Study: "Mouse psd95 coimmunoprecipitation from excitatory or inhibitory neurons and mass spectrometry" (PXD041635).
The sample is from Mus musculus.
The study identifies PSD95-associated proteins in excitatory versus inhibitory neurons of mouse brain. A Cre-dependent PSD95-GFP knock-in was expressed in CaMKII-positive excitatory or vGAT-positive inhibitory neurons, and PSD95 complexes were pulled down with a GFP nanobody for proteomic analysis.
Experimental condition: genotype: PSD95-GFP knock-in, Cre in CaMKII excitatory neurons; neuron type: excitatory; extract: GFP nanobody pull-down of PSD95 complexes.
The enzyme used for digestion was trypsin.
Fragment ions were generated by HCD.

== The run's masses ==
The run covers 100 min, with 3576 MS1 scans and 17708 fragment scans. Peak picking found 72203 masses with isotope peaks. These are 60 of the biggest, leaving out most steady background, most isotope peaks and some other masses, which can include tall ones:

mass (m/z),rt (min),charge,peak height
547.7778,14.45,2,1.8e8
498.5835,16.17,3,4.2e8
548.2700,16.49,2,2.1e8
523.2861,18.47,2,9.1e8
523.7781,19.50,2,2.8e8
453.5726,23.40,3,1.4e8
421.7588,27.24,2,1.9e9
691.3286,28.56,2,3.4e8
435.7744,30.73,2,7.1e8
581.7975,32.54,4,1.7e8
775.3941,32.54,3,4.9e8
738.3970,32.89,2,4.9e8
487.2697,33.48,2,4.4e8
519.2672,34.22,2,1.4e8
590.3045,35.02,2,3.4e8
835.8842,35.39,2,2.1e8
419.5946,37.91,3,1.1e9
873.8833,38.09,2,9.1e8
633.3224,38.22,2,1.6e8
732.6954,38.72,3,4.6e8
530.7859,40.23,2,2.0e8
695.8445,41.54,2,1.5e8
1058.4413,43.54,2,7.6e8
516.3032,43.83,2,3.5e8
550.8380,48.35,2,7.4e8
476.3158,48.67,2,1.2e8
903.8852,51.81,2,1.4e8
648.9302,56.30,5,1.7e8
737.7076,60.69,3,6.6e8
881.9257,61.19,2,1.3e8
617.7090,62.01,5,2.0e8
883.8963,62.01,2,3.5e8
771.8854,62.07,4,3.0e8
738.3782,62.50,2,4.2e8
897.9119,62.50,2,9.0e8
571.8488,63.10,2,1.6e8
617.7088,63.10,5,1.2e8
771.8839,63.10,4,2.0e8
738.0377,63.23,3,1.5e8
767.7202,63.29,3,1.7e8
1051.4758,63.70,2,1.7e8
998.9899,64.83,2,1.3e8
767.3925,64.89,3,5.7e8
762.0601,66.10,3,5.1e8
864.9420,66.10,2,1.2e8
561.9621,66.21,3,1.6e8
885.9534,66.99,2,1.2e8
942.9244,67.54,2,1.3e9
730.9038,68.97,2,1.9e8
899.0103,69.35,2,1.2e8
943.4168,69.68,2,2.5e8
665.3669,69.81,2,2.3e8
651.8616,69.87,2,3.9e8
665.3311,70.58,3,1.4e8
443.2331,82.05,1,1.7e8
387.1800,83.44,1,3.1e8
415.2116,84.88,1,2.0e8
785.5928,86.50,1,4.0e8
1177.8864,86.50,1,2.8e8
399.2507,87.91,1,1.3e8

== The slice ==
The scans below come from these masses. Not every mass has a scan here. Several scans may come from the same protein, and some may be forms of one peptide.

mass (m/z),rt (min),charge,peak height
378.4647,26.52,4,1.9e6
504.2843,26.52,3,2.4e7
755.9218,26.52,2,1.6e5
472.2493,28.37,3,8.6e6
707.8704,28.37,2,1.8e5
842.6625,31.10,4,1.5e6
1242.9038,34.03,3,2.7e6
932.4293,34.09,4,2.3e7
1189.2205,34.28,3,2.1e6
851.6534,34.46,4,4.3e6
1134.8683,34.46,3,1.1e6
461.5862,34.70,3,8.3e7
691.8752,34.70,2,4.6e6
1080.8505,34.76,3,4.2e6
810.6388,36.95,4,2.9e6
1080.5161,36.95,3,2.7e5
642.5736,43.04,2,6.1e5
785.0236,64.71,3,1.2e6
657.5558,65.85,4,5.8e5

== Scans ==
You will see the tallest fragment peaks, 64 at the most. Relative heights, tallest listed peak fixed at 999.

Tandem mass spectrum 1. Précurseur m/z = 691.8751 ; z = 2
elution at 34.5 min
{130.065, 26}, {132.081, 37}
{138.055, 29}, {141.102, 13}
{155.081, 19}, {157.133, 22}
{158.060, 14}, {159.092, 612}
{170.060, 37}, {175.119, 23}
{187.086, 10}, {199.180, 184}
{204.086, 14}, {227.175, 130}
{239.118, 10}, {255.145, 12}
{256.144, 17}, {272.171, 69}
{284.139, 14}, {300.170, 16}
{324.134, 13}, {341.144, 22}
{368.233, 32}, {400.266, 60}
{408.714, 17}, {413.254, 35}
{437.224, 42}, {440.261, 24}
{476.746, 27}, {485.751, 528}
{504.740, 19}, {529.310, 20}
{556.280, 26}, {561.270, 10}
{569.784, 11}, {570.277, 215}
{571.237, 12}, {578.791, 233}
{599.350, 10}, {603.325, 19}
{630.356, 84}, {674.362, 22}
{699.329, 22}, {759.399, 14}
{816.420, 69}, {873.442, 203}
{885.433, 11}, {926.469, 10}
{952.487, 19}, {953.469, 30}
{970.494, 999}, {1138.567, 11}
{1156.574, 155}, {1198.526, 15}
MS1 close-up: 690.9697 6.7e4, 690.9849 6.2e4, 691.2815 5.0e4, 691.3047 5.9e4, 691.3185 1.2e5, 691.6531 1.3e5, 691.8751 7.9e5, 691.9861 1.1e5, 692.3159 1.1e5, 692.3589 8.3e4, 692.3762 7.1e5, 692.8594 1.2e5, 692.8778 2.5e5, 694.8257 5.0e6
Possible sequences: {"IIWPGGETEKPR": 0.99}
Protein: Glutamate receptor ionotropic, NMDA 1 (Grin1, P35438)
Peak annotations:
- y9, 970.494
- imm(W), 159.092
- y9^2+, 485.751
- y10^2+, 578.791
- y10-17^2+, 570.277
- y8, 873.442
- a2, 199.180
- y10, 1156.574
- b2, 227.175
- y5, 630.356
- y2, 272.171
- y7, 816.420
- y3, 400.266
- y8^2+, 437.224
- b3, 413.254
- y9-17, 953.469
- y9-18^2+, 476.746
- y1, 175.119
- internal PGGE, 341.144
- y4, 529.310
- internal PG, 155.081
- y9-18, 952.487
- y7^2+, 408.714
- internal WP-28, 256.144
- internal IW, 300.170
- internal WP, 284.139
- y6, 759.399
- y2-17, 255.145
- internal PGGETE, 571.237
- y10-18^2+, 569.784
- y10-18, 1138.567

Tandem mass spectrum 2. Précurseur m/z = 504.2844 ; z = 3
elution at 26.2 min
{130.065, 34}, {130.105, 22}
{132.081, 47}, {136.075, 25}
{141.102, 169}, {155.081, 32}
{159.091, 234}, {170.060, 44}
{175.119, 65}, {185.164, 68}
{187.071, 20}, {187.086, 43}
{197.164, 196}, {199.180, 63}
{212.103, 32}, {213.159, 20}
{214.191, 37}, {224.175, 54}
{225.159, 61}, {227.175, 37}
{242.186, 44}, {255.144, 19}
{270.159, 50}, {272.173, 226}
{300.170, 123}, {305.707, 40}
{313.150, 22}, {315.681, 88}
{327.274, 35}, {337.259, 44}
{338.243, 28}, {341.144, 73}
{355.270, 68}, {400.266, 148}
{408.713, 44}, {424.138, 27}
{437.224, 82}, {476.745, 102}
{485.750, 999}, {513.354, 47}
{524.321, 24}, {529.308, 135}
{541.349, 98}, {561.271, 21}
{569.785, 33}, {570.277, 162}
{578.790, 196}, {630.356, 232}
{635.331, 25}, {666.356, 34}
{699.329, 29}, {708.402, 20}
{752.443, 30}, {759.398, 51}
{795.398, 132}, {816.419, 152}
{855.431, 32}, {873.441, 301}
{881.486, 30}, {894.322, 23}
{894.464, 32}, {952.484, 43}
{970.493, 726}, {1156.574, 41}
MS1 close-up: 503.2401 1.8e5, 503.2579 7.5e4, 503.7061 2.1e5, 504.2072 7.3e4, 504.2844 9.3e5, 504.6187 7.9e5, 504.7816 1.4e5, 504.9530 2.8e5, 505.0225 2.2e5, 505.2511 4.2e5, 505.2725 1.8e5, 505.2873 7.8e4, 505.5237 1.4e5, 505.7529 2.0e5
Relative to scan 1, the neutral mass is about 128.10 Da heavier. Shared peaks include scan 1's y7, y7^2+, y8, y8^2+, y9, y9^2+, y10 and y10^2+. Moved by the same mass: that scan's b2 to 355.270 (b3 here), b3 to 541.349 (b4 here).
Possible sequences: {"KIIWPGGETEKPR": 0.99}
Protein: Glutamate receptor ionotropic, NMDA 1 (Grin1, P35438)
Peak annotations:
- y9^2+, 485.750
- y9, 970.493
- y8, 873.441
- imm(W), 159.091
- y5, 630.356
- y2, 272.173
- y10^2+, 578.790
- y10-17^2+, 570.277
- y7, 816.419
- y3, 400.266
- y4, 529.308
- internal IW, 300.170
- y9-18^2+, 476.745
- b4, 541.349
- y5^2+, 315.681
- y8^2+, 437.224
- internal PGGE, 341.144
- b3, 355.270
- y1, 175.119
- internal II-28, 199.180
- b2-17, 225.159
- b2-18, 224.175
- y6, 759.398
- a4, 513.354
- b3-18, 337.259
- b2, 242.186
- y7^2+, 408.713
- y9-18, 952.484
- y10, 1156.574
- a2, 214.191
- internal II, 227.175
- a3, 327.274
- y10-18^2+, 569.785
- internal PG, 155.081
- y8-18, 855.431
- internal PGG, 212.103
- b8, 881.486
- b7, 752.443
- b3-17, 338.243
- y11^2+, 635.331
- b4-17, 524.321
- internal GE, 187.071
- y2-17, 255.144

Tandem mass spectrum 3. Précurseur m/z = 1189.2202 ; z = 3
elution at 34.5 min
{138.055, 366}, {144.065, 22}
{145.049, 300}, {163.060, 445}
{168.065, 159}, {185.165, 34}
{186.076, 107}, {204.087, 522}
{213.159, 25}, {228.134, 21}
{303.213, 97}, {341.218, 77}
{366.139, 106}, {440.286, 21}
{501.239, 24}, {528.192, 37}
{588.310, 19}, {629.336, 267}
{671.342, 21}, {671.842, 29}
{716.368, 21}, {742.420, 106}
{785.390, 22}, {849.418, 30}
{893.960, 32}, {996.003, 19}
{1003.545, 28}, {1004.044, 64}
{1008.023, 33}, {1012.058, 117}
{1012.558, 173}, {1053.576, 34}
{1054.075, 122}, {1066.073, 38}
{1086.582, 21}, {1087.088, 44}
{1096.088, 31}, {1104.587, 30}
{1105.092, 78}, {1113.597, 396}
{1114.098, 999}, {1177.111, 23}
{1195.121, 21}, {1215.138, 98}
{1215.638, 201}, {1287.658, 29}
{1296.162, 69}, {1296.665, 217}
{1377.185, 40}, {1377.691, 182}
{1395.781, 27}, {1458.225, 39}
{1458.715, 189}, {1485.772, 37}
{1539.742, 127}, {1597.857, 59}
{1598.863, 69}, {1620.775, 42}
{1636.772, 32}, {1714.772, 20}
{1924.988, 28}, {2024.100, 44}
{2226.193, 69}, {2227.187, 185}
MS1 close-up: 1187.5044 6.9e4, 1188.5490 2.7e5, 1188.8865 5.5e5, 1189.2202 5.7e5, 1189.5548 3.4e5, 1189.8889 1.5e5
Possible sequences: {"LVQVGIYN[+1540.5285]GTHVIPNDRK as its M+2 isotope": 0.90}
Protein: Glutamate receptor ionotropic, NMDA 1 (Grin1, P35438)
Peak annotations:
- Y1^2+ M+1, 1114.098
- ox HexNAc, 204.087
- Y1^2+, 1113.597
- ox HexNAc fragment, 138.055
- y5, 629.336
- Y3^2+ M+1, 1296.665
- Y2^2+ M+1, 1215.638
- Y5^2+ M+1, 1458.715
- Y1 M+1, 2227.187
- Y4^2+ M+1, 1377.691
- Y0^2+ M+1, 1012.558
- ox HexNAc-2H2O, 168.065
- Y0^2+, 1012.058
- ox HexNAc-H2O, 186.076
- ox HexHexNAc, 366.139
- y6, 742.420
- Y2^2+, 1215.138
- y2, 303.213
- b3, 341.218
- Y1, 2226.193
- Y3^2+, 1296.162
- Y4^2+, 1377.185
- Y5^2+, 1458.225
- ox Hex2HexNAc, 528.192
- a2, 185.165
- b2, 213.159
- ox HexNAc fragment, 144.065
- b4, 440.286

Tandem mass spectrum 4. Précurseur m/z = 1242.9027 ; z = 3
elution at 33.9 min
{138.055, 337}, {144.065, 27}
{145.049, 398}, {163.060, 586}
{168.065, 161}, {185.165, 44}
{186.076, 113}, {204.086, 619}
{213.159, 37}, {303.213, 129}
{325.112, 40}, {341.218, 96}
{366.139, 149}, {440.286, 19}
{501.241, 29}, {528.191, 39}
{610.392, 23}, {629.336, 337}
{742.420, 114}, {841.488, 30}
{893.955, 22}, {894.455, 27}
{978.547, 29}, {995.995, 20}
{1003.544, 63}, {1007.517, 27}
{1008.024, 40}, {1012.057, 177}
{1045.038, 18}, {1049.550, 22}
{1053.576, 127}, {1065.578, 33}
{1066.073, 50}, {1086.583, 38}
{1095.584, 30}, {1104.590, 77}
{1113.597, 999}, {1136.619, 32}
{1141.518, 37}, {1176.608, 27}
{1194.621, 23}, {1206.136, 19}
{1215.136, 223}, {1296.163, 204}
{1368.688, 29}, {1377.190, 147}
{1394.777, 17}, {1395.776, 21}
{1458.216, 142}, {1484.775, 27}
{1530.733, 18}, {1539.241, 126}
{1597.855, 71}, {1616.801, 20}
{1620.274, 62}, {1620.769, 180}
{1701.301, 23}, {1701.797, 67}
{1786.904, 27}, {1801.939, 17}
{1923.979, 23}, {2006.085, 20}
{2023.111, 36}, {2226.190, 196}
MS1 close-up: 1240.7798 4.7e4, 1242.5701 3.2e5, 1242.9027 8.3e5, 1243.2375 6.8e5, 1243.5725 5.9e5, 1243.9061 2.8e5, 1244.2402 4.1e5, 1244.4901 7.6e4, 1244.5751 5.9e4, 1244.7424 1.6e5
Possible sequences: {"LVQVGIYN[+1702.5813]GTHVIPNDRK as its M+1 isotope": 0.90}
Protein: Glutamate receptor ionotropic, NMDA 1 (Grin1, P35438)
Peak annotations:
- Y1^2+, 1113.597
- ox HexNAc, 204.086
- ox HexNAc fragment, 138.055
- y5, 629.336
- Y2^2+, 1215.136
- Y3^2+, 1296.163
- Y1, 2226.190
- Y0^2+, 1012.057
- ox HexNAc-2H2O, 168.065
- ox HexHexNAc, 366.139
- Y4^2+, 1377.190
- Y5^2+, 1458.216
- y2, 303.213
- y6, 742.420
- ox HexNAc-H2O, 186.076
- b3, 341.218
- a2, 185.165
- ox Hex2HexNAc, 528.191
- b2, 213.159
- Y0, 2023.111
- y10, 1136.619
- y7, 841.488
- y8, 978.547
- ox HexNAc fragment, 144.065
- b6, 610.392
- b13 M+1, 1395.776
- b4, 440.286
- b13, 1394.777

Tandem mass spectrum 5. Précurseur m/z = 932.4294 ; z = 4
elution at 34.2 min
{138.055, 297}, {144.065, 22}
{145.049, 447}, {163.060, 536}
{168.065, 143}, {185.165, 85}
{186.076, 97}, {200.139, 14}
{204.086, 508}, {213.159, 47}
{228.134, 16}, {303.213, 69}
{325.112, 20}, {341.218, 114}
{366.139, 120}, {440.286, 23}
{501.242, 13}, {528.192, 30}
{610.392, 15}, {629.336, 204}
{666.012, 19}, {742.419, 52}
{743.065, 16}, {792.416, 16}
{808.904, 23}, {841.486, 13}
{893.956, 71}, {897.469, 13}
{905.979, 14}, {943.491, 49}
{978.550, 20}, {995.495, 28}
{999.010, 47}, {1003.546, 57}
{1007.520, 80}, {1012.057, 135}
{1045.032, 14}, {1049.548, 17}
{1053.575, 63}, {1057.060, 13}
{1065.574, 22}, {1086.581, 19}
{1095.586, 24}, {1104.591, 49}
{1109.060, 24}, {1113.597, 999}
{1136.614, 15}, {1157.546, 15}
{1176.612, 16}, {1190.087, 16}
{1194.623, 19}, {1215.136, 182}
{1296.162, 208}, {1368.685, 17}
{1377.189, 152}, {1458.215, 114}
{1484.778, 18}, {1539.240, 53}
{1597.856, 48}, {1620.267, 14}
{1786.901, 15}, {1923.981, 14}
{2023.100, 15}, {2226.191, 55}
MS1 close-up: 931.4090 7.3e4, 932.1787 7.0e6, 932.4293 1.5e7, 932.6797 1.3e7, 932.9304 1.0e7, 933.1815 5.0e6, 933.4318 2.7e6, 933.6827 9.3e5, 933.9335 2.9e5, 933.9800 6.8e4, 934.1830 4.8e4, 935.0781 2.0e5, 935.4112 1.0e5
Possible sequences: {"LVQVGIYN[+1702.5813]GTHVIPNDRK as its M+1 isotope": 0.90}
Protein: Glutamate receptor ionotropic, NMDA 1 (Grin1, P35438)
Peak annotations:
- Y1^2+, 1113.597
- ox HexNAc, 204.086
- ox HexNAc fragment, 138.055
- Y3^2+, 1296.162
- y5, 629.336
- Y2^2+, 1215.136
- Y4^2+, 1377.189
- ox HexNAc-2H2O, 168.065
- Y0^2+, 1012.057
- ox HexHexNAc, 366.139
- b3, 341.218
- Y5^2+, 1458.215
- ox HexNAc-H2O, 186.076
- a2, 185.165
- y2, 303.213
- Y1, 2226.191
- y6, 742.419
- b2, 213.159
- ox Hex2HexNAc, 528.192
- b4, 440.286
- ox HexNAc fragment, 144.065
- y8, 978.550
- internal VQ, 228.134
- y14^2+, 792.416
- Y0, 2023.100
- b6, 610.392
- y10, 1136.614
- internal VQ-28, 200.139
- y16^2+, 905.979
- y7, 841.486
- y16-17^2+, 897.469

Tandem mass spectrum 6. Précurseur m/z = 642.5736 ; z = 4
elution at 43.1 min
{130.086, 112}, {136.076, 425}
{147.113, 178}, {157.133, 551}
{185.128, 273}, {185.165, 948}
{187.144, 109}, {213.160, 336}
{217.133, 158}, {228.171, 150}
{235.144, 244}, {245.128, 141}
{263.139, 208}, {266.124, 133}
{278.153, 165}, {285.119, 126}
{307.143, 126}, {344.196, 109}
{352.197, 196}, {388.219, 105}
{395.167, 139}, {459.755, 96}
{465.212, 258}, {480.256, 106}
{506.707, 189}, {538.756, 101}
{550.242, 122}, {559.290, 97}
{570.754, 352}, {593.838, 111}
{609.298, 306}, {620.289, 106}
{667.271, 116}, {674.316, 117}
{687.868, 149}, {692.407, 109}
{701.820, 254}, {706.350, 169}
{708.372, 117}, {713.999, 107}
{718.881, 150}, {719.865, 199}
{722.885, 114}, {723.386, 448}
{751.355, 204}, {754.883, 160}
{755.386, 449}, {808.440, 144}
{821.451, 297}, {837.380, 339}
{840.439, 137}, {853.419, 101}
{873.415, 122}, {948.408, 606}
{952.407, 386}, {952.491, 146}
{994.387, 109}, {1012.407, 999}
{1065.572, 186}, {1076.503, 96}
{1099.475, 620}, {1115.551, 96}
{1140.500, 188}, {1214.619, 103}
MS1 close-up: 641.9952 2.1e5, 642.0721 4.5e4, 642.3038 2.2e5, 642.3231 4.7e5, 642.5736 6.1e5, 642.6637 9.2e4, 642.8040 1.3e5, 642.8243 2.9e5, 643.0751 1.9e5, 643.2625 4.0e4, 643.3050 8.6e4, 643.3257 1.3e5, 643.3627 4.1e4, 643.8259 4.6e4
Possible sequences: {"IVTIHQEPFVYVKPTM[+15.9949]SDGTC[+57.0215]K as its M+1 isotope": 0.95}
Protein: Glutamate receptor ionotropic, NMDA 1 (Grin1, P35438)
Peak annotations:
- y9, 1012.407
- a2, 185.165
- y9-64, 948.408
- imm(Y), 136.076
- y10^2+, 570.754
- b2, 213.160
- b7, 821.451
- y4, 465.212
- y12^2+, 701.820
- internal VY-28, 235.144
- internal VY, 263.139
- y13^2+, 751.355
- internal TIH, 352.197
- y9^2+, 506.707
- y10, 1140.500
- b9, 1065.572
- y1, 147.113
- internal PF-28, 217.133
- internal VK, 228.171
- internal PF, 245.128
- internal HQE, 395.167
- internal HQ, 266.124
- y2, 307.143
- y15^2+, 873.415
- y6, 667.271
- y1-17, 130.086
- y9-18, 994.387
- internal PFV, 344.196
- b6, 692.407
- y18^3+, 713.999
- y11^2+, 620.289
- internal TIHQ, 480.256
- y10-64^2+, 538.756
- y10-64, 1076.503
- b8^2+, 459.755

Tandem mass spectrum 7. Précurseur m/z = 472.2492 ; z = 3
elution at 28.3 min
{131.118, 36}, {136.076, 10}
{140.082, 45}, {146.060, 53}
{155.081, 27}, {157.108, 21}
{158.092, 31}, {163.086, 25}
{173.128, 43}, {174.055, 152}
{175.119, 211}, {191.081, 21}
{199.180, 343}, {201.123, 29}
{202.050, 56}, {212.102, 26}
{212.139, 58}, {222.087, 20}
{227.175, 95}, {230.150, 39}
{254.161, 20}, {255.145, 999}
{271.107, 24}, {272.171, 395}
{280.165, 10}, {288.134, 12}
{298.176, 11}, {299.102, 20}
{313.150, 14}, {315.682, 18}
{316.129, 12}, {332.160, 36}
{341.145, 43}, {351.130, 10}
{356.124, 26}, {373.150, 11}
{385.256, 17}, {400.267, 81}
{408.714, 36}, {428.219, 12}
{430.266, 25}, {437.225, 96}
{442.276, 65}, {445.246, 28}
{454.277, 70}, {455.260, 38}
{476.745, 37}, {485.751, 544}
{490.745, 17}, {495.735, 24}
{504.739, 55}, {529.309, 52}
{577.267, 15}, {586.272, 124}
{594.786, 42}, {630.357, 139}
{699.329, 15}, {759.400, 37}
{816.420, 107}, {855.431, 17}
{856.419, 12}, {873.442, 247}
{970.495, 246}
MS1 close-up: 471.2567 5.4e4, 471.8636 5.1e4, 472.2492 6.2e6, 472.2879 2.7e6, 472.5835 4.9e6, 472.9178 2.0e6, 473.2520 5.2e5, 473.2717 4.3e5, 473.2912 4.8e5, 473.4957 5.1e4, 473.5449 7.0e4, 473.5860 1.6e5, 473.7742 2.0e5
Relative to scan 1, this peptide measures about 31.99 Da heavier. Recurring here: scan 1's y5, y6, y7, y7^2+, y8, y8^2+, y9 and y9^2+. Shifted by that mass, divided by the ion's charge: that scan's b3 to 445.246, y10^2+ to 594.786.
Possible sequences: {"IIW[+31.9898]PGGETEKPR": 0.90}
Protein: Glutamate receptor ionotropic, NMDA 1 (Grin1, P35438)
Peak annotations:
- y2-17, 255.145
- y9^2+, 485.751
- y2, 272.171
- a2, 199.180
- y8, 873.442
- y9, 970.495
- y1, 175.119
- y5, 630.357
- y10-17^2+, 586.272
- y7, 816.420
- y8^2+, 437.225
- b2, 227.175
- y3, 400.267
- y4, 529.309
- internal PGGE, 341.145
- y10^2+, 594.786
- y6, 759.400
- y9-18^2+, 476.745
- internal IW[+31.9898], 332.160
- y7^2+, 408.714
- y1-17, 158.092
- b3, 445.246
- internal PG, 155.081
- internal PGG, 212.102
- y1-18, 157.108
- y2-18, 254.161
- y5^2+, 315.682
- y8-18, 855.431
- internal W[+31.9898]P, 316.129
- y8-17, 856.419
- internal W[+31.9898]P-28, 288.134
- y8-18^2+, 428.219
- internal W[+31.9898]PG, 373.150

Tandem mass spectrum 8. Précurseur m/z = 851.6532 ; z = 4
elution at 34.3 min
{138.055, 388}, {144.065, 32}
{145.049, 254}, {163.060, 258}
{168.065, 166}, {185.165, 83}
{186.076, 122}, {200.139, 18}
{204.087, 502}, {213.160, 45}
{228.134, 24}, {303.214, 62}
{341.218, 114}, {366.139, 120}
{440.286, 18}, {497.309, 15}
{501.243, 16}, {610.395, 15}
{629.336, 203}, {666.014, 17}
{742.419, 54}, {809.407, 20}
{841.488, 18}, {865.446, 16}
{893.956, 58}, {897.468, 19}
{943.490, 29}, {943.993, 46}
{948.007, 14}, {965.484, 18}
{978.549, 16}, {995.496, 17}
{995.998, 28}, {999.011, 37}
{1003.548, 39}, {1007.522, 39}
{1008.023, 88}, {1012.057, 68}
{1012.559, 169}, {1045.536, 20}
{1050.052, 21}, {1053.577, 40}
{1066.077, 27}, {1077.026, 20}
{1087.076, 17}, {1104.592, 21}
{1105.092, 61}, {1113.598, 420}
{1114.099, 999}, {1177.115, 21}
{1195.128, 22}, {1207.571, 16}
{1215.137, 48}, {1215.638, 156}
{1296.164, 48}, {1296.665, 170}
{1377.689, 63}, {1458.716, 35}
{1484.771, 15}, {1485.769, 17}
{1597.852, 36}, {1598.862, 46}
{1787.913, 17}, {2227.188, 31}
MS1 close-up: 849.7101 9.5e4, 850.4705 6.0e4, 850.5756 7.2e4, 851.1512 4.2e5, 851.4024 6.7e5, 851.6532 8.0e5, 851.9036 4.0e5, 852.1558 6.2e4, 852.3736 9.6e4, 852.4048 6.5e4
Possible sequences: {"LVQVGIYN[+1378.4757]GTHVIPNDRK as its M+2 isotope": 0.90}
Protein: Glutamate receptor ionotropic, NMDA 1 (Grin1, P35438)
Peak annotations:
- Y1^2+ M+1, 1114.099
- ox HexNAc, 204.087
- Y1^2+, 1113.598
- ox HexNAc fragment, 138.055
- y5, 629.336
- Y3^2+ M+1, 1296.665
- Y0^2+ M+1, 1012.559
- ox HexNAc-2H2O, 168.065
- Y2^2+ M+1, 1215.638
- ox HexNAc-H2O, 186.076
- ox HexHexNAc, 366.139
- b3, 341.218
- a2, 185.165
- Y0^2+, 1012.057
- y2, 303.214
- y6, 742.419
- Y2^2+, 1215.137
- Y3^2+, 1296.164
- b2, 213.160
- ox HexNAc fragment, 144.065
- internal VQ, 228.134
- y16-17^2+, 897.468
- b4, 440.286
- y7, 841.488
- internal VQ-28, 200.139
- y8, 978.549
- b6, 610.395
- b5, 497.309

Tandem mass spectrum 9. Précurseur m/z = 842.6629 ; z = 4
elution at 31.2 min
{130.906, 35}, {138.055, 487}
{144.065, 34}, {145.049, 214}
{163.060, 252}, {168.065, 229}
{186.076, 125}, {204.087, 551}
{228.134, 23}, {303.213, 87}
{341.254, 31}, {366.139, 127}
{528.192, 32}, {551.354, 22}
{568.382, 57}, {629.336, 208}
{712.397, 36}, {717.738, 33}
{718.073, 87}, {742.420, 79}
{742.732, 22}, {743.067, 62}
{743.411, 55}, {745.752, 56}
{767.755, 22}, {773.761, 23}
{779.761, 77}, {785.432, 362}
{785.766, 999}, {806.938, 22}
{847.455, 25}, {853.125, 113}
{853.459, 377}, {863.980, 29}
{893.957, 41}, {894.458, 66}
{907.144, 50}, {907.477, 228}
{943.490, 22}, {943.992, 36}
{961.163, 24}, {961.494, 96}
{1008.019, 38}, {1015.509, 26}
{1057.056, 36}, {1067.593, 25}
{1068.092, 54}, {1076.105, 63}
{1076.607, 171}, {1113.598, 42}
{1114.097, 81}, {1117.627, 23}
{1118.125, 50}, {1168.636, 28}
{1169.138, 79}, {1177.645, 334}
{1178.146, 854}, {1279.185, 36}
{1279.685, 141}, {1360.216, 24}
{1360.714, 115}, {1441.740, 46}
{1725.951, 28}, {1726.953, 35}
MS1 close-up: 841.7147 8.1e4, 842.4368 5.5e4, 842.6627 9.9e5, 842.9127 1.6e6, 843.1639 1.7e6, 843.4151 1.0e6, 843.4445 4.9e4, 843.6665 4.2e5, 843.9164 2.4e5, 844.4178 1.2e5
Possible sequences: {"KLVQVGIYN[+1216.4229]GTHVIPNDRK": 0.90}
Protein: Glutamate receptor ionotropic, NMDA 1 (Grin1, P35438)
Peak annotations:
- Y1^3+ M+1, 785.766
- Y1^2+ M+1, 1178.146
- ox HexNAc, 204.087
- ox HexNAc fragment, 138.055
- Y1^3+, 785.432
- Y1^2+, 1177.645
- ox HexNAc-2H2O, 168.065
- y5, 629.336
- ox HexHexNAc, 366.139
- ox HexNAc-H2O, 186.076
- Y2^3+, 853.125
- y2, 303.213
- y6, 742.420
- Y0^2+, 1076.105
- b5, 568.382
- Y3^3+, 907.144
- Y2^2+, 1279.185
- ox HexNAc fragment, 144.065
- Y0^3+, 717.738
- ox Hex2HexNAc, 528.192
- b3, 341.254
- Y3^2+, 1360.216
- Y4^3+, 961.163
- b5-17, 551.354

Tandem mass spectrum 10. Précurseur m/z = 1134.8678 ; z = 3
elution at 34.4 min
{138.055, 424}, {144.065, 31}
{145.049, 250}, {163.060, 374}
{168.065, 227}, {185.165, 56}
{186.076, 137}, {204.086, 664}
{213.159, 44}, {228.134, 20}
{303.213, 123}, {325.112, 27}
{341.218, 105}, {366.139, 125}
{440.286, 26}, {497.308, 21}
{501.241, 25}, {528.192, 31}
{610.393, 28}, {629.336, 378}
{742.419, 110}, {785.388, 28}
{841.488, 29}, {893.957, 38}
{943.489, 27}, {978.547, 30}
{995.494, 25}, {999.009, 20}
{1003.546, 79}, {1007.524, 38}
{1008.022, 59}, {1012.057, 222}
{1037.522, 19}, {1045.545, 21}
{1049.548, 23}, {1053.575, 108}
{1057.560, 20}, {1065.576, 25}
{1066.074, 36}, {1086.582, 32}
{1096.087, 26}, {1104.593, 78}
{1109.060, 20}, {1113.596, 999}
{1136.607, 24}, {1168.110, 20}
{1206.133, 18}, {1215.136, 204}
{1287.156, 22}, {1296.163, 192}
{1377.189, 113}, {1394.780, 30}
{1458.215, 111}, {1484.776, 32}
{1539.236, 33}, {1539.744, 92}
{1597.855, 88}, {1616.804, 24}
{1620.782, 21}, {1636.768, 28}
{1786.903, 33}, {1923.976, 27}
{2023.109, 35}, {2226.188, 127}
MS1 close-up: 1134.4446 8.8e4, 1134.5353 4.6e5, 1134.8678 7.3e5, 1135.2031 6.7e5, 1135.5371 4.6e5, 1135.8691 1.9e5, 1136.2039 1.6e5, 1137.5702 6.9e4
Possible sequences: {"LVQVGIYN[+1378.4757]GTHVIPNDRK as its M+1 isotope": 0.90}
Protein: Glutamate receptor ionotropic, NMDA 1 (Grin1, P35438)
Peak annotations:
- Y1^2+, 1113.596
- ox HexNAc, 204.086
- ox HexNAc fragment, 138.055
- y5, 629.336
- ox HexNAc-2H2O, 168.065
- Y0^2+, 1012.057
- Y2^2+, 1215.136
- Y3^2+, 1296.163
- ox HexNAc-H2O, 186.076
- Y1, 2226.188
- ox HexHexNAc, 366.139
- y2, 303.213
- Y4^2+, 1377.189
- Y5^2+, 1458.215
- y6, 742.419
- b3, 341.218
- a2, 185.165
- b2, 213.159
- Y0, 2023.109
- ox HexNAc fragment, 144.065
- ox Hex2HexNAc, 528.192
- b13, 1394.780
- y8, 978.547
- y7, 841.488
- b6, 610.393
- b4, 440.286
- y10, 1136.607
- b5, 497.308
- internal VQ, 228.134

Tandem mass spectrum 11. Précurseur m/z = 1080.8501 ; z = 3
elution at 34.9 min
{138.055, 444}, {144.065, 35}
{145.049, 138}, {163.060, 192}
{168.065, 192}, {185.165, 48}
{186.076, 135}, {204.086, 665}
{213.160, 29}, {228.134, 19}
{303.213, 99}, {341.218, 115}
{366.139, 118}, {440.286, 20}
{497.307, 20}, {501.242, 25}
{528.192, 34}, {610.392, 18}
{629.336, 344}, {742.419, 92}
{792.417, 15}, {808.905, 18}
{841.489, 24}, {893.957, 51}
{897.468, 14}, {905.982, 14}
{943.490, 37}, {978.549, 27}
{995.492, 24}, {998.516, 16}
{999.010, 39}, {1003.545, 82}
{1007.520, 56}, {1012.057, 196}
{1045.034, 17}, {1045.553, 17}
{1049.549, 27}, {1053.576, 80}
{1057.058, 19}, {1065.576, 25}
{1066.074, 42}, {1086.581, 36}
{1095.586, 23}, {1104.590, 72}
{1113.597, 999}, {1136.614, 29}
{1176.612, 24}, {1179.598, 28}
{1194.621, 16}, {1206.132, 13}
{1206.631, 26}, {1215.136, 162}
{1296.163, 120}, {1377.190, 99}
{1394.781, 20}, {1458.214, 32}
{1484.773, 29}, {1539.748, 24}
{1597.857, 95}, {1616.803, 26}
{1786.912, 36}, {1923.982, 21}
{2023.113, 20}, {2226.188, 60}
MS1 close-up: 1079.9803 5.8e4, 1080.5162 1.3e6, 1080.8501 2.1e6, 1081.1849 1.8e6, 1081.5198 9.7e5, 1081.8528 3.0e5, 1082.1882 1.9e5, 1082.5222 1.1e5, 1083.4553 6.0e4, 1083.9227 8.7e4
Possible sequences: {"LVQVGIYN[+1216.4229]GTHVIPNDRK as its M+1 isotope": 0.90}
Protein: Glutamate receptor ionotropic, NMDA 1 (Grin1, P35438)
Peak annotations:
- Y1^2+, 1113.597
- ox HexNAc, 204.086
- ox HexNAc fragment, 138.055
- y5, 629.336
- Y0^2+, 1012.057
- ox HexNAc-2H2O, 168.065
- Y2^2+, 1215.136
- ox HexNAc-H2O, 186.076
- Y3^2+, 1296.163
- ox HexHexNAc, 366.139
- b3, 341.218
- Y4^2+, 1377.190
- y2, 303.213
- y6, 742.419
- Y1, 2226.188
- a2, 185.165
- ox HexNAc fragment, 144.065
- ox Hex2HexNAc, 528.192
- Y5^2+, 1458.214
- y10, 1136.614
- b2, 213.160
- y8, 978.549
- y7, 841.489
- b5, 497.307
- b13, 1394.781
- b4, 440.286
- Y0, 2023.113
- internal VQ, 228.134
- b6, 610.392
- y14^2+, 792.417
- y16^2+, 905.982
- y16-17^2+, 897.468

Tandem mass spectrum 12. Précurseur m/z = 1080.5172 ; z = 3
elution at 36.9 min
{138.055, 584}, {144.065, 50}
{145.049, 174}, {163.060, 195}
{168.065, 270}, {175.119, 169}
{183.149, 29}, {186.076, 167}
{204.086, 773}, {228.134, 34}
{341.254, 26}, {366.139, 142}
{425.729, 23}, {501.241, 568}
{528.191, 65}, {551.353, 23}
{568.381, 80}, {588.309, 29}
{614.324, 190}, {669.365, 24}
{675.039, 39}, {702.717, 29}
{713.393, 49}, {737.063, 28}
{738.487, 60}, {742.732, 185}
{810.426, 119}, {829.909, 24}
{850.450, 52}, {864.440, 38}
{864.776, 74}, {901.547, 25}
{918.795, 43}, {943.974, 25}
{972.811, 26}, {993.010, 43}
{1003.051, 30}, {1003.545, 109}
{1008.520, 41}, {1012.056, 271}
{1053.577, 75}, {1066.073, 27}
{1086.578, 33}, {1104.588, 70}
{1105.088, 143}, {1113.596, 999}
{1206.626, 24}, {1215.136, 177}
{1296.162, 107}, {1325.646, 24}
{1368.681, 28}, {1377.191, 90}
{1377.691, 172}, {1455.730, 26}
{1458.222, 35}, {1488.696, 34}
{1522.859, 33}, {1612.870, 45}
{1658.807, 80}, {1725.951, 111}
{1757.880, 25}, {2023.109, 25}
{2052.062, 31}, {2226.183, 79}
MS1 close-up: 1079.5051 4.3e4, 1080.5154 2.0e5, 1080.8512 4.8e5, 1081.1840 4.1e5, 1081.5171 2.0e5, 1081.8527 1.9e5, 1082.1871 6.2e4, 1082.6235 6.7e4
Possible sequences: {"KLVQVGIYN[+1216.4229]GTHVIPNDR": 0.90}
Protein: Glutamate receptor ionotropic, NMDA 1 (Grin1, P35438)
Peak annotations:
- Y1^2+, 1113.596
- ox HexNAc, 204.086
- ox HexNAc fragment, 138.055
- y4, 501.241
- Y0^2+, 1012.056
- ox HexNAc-2H2O, 168.065
- y5, 614.324
- Y1^3+, 742.732
- Y2^2+, 1215.136
- Y4^2+ M+1, 1377.691
- y1, 175.119
- ox HexNAc-H2O, 186.076
- ox HexHexNAc, 366.139
- Y2^3+, 810.426
- Y3^2+, 1296.162
- Y4^2+, 1377.191
- b5, 568.381
- Y1, 2226.183
- Y3^3+ M+1, 864.776
- ox Hex2HexNAc, 528.191
- b7, 738.487
- y7, 850.450
- ox HexNAc fragment, 144.065
- y6, 713.393
- y9, 1008.520
- Y0^3+, 675.039
- Y3^3+, 864.440
- Y5^2+, 1458.222
- internal VQ, 228.134
- b14, 1522.859
- y13, 1455.730
- b3, 341.254
- Y0, 2023.109
- b8, 901.547
- b5-17, 551.353
- y7^2+, 425.729

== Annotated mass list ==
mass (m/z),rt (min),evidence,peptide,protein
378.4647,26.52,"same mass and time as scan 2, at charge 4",KIIWPGGETEKPR,Grin1
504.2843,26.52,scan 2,KIIWPGGETEKPR,Grin1
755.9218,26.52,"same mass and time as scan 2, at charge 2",KIIWPGGETEKPR,Grin1
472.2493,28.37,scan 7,IIW[+31.9898]PGGETEKPR,Grin1
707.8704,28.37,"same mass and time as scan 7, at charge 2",IIW[+31.9898]PGGETEKPR,Grin1
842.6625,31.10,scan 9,KLVQVGIYN[+1216.4229]GTHVIPNDRK,Grin1
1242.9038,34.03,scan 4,LVQVGIYN[+1702.5813]GTHVIPNDRK as its M+1 isotope,Grin1
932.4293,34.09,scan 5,LVQVGIYN[+1702.5813]GTHVIPNDRK as its M+1 isotope,Grin1
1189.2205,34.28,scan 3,LVQVGIYN[+1540.5285]GTHVIPNDRK as its M+2 isotope,Grin1
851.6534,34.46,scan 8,LVQVGIYN[+1378.4757]GTHVIPNDRK as its M+2 isotope,Grin1
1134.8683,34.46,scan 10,LVQVGIYN[+1378.4757]GTHVIPNDRK as its M+1 isotope,Grin1
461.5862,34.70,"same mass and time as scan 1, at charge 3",IIWPGGETEKPR,Grin1
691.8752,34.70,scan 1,IIWPGGETEKPR,Grin1
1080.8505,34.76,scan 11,LVQVGIYN[+1216.4229]GTHVIPNDRK as its M+1 isotope,Grin1
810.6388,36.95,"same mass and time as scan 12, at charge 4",KLVQVGIYN[+1216.4229]GTHVIPNDR,Grin1
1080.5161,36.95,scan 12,KLVQVGIYN[+1216.4229]GTHVIPNDR,Grin1
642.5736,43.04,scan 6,IVTIHQEPFVYVKPTM[+15.9949]SDGTC[+57.0215]K as its M+1 isotope,Grin1
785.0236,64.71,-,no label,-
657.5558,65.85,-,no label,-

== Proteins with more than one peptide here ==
- Scans 1, 2, 3, 4, 5, 6, 7, 8, 9, 10, 11 and 12: 6 peptides of Glutamate receptor ionotropic, NMDA 1 (Grin1, P35438). These scans cover residues 360-390 and 400-421 of its 938 residues.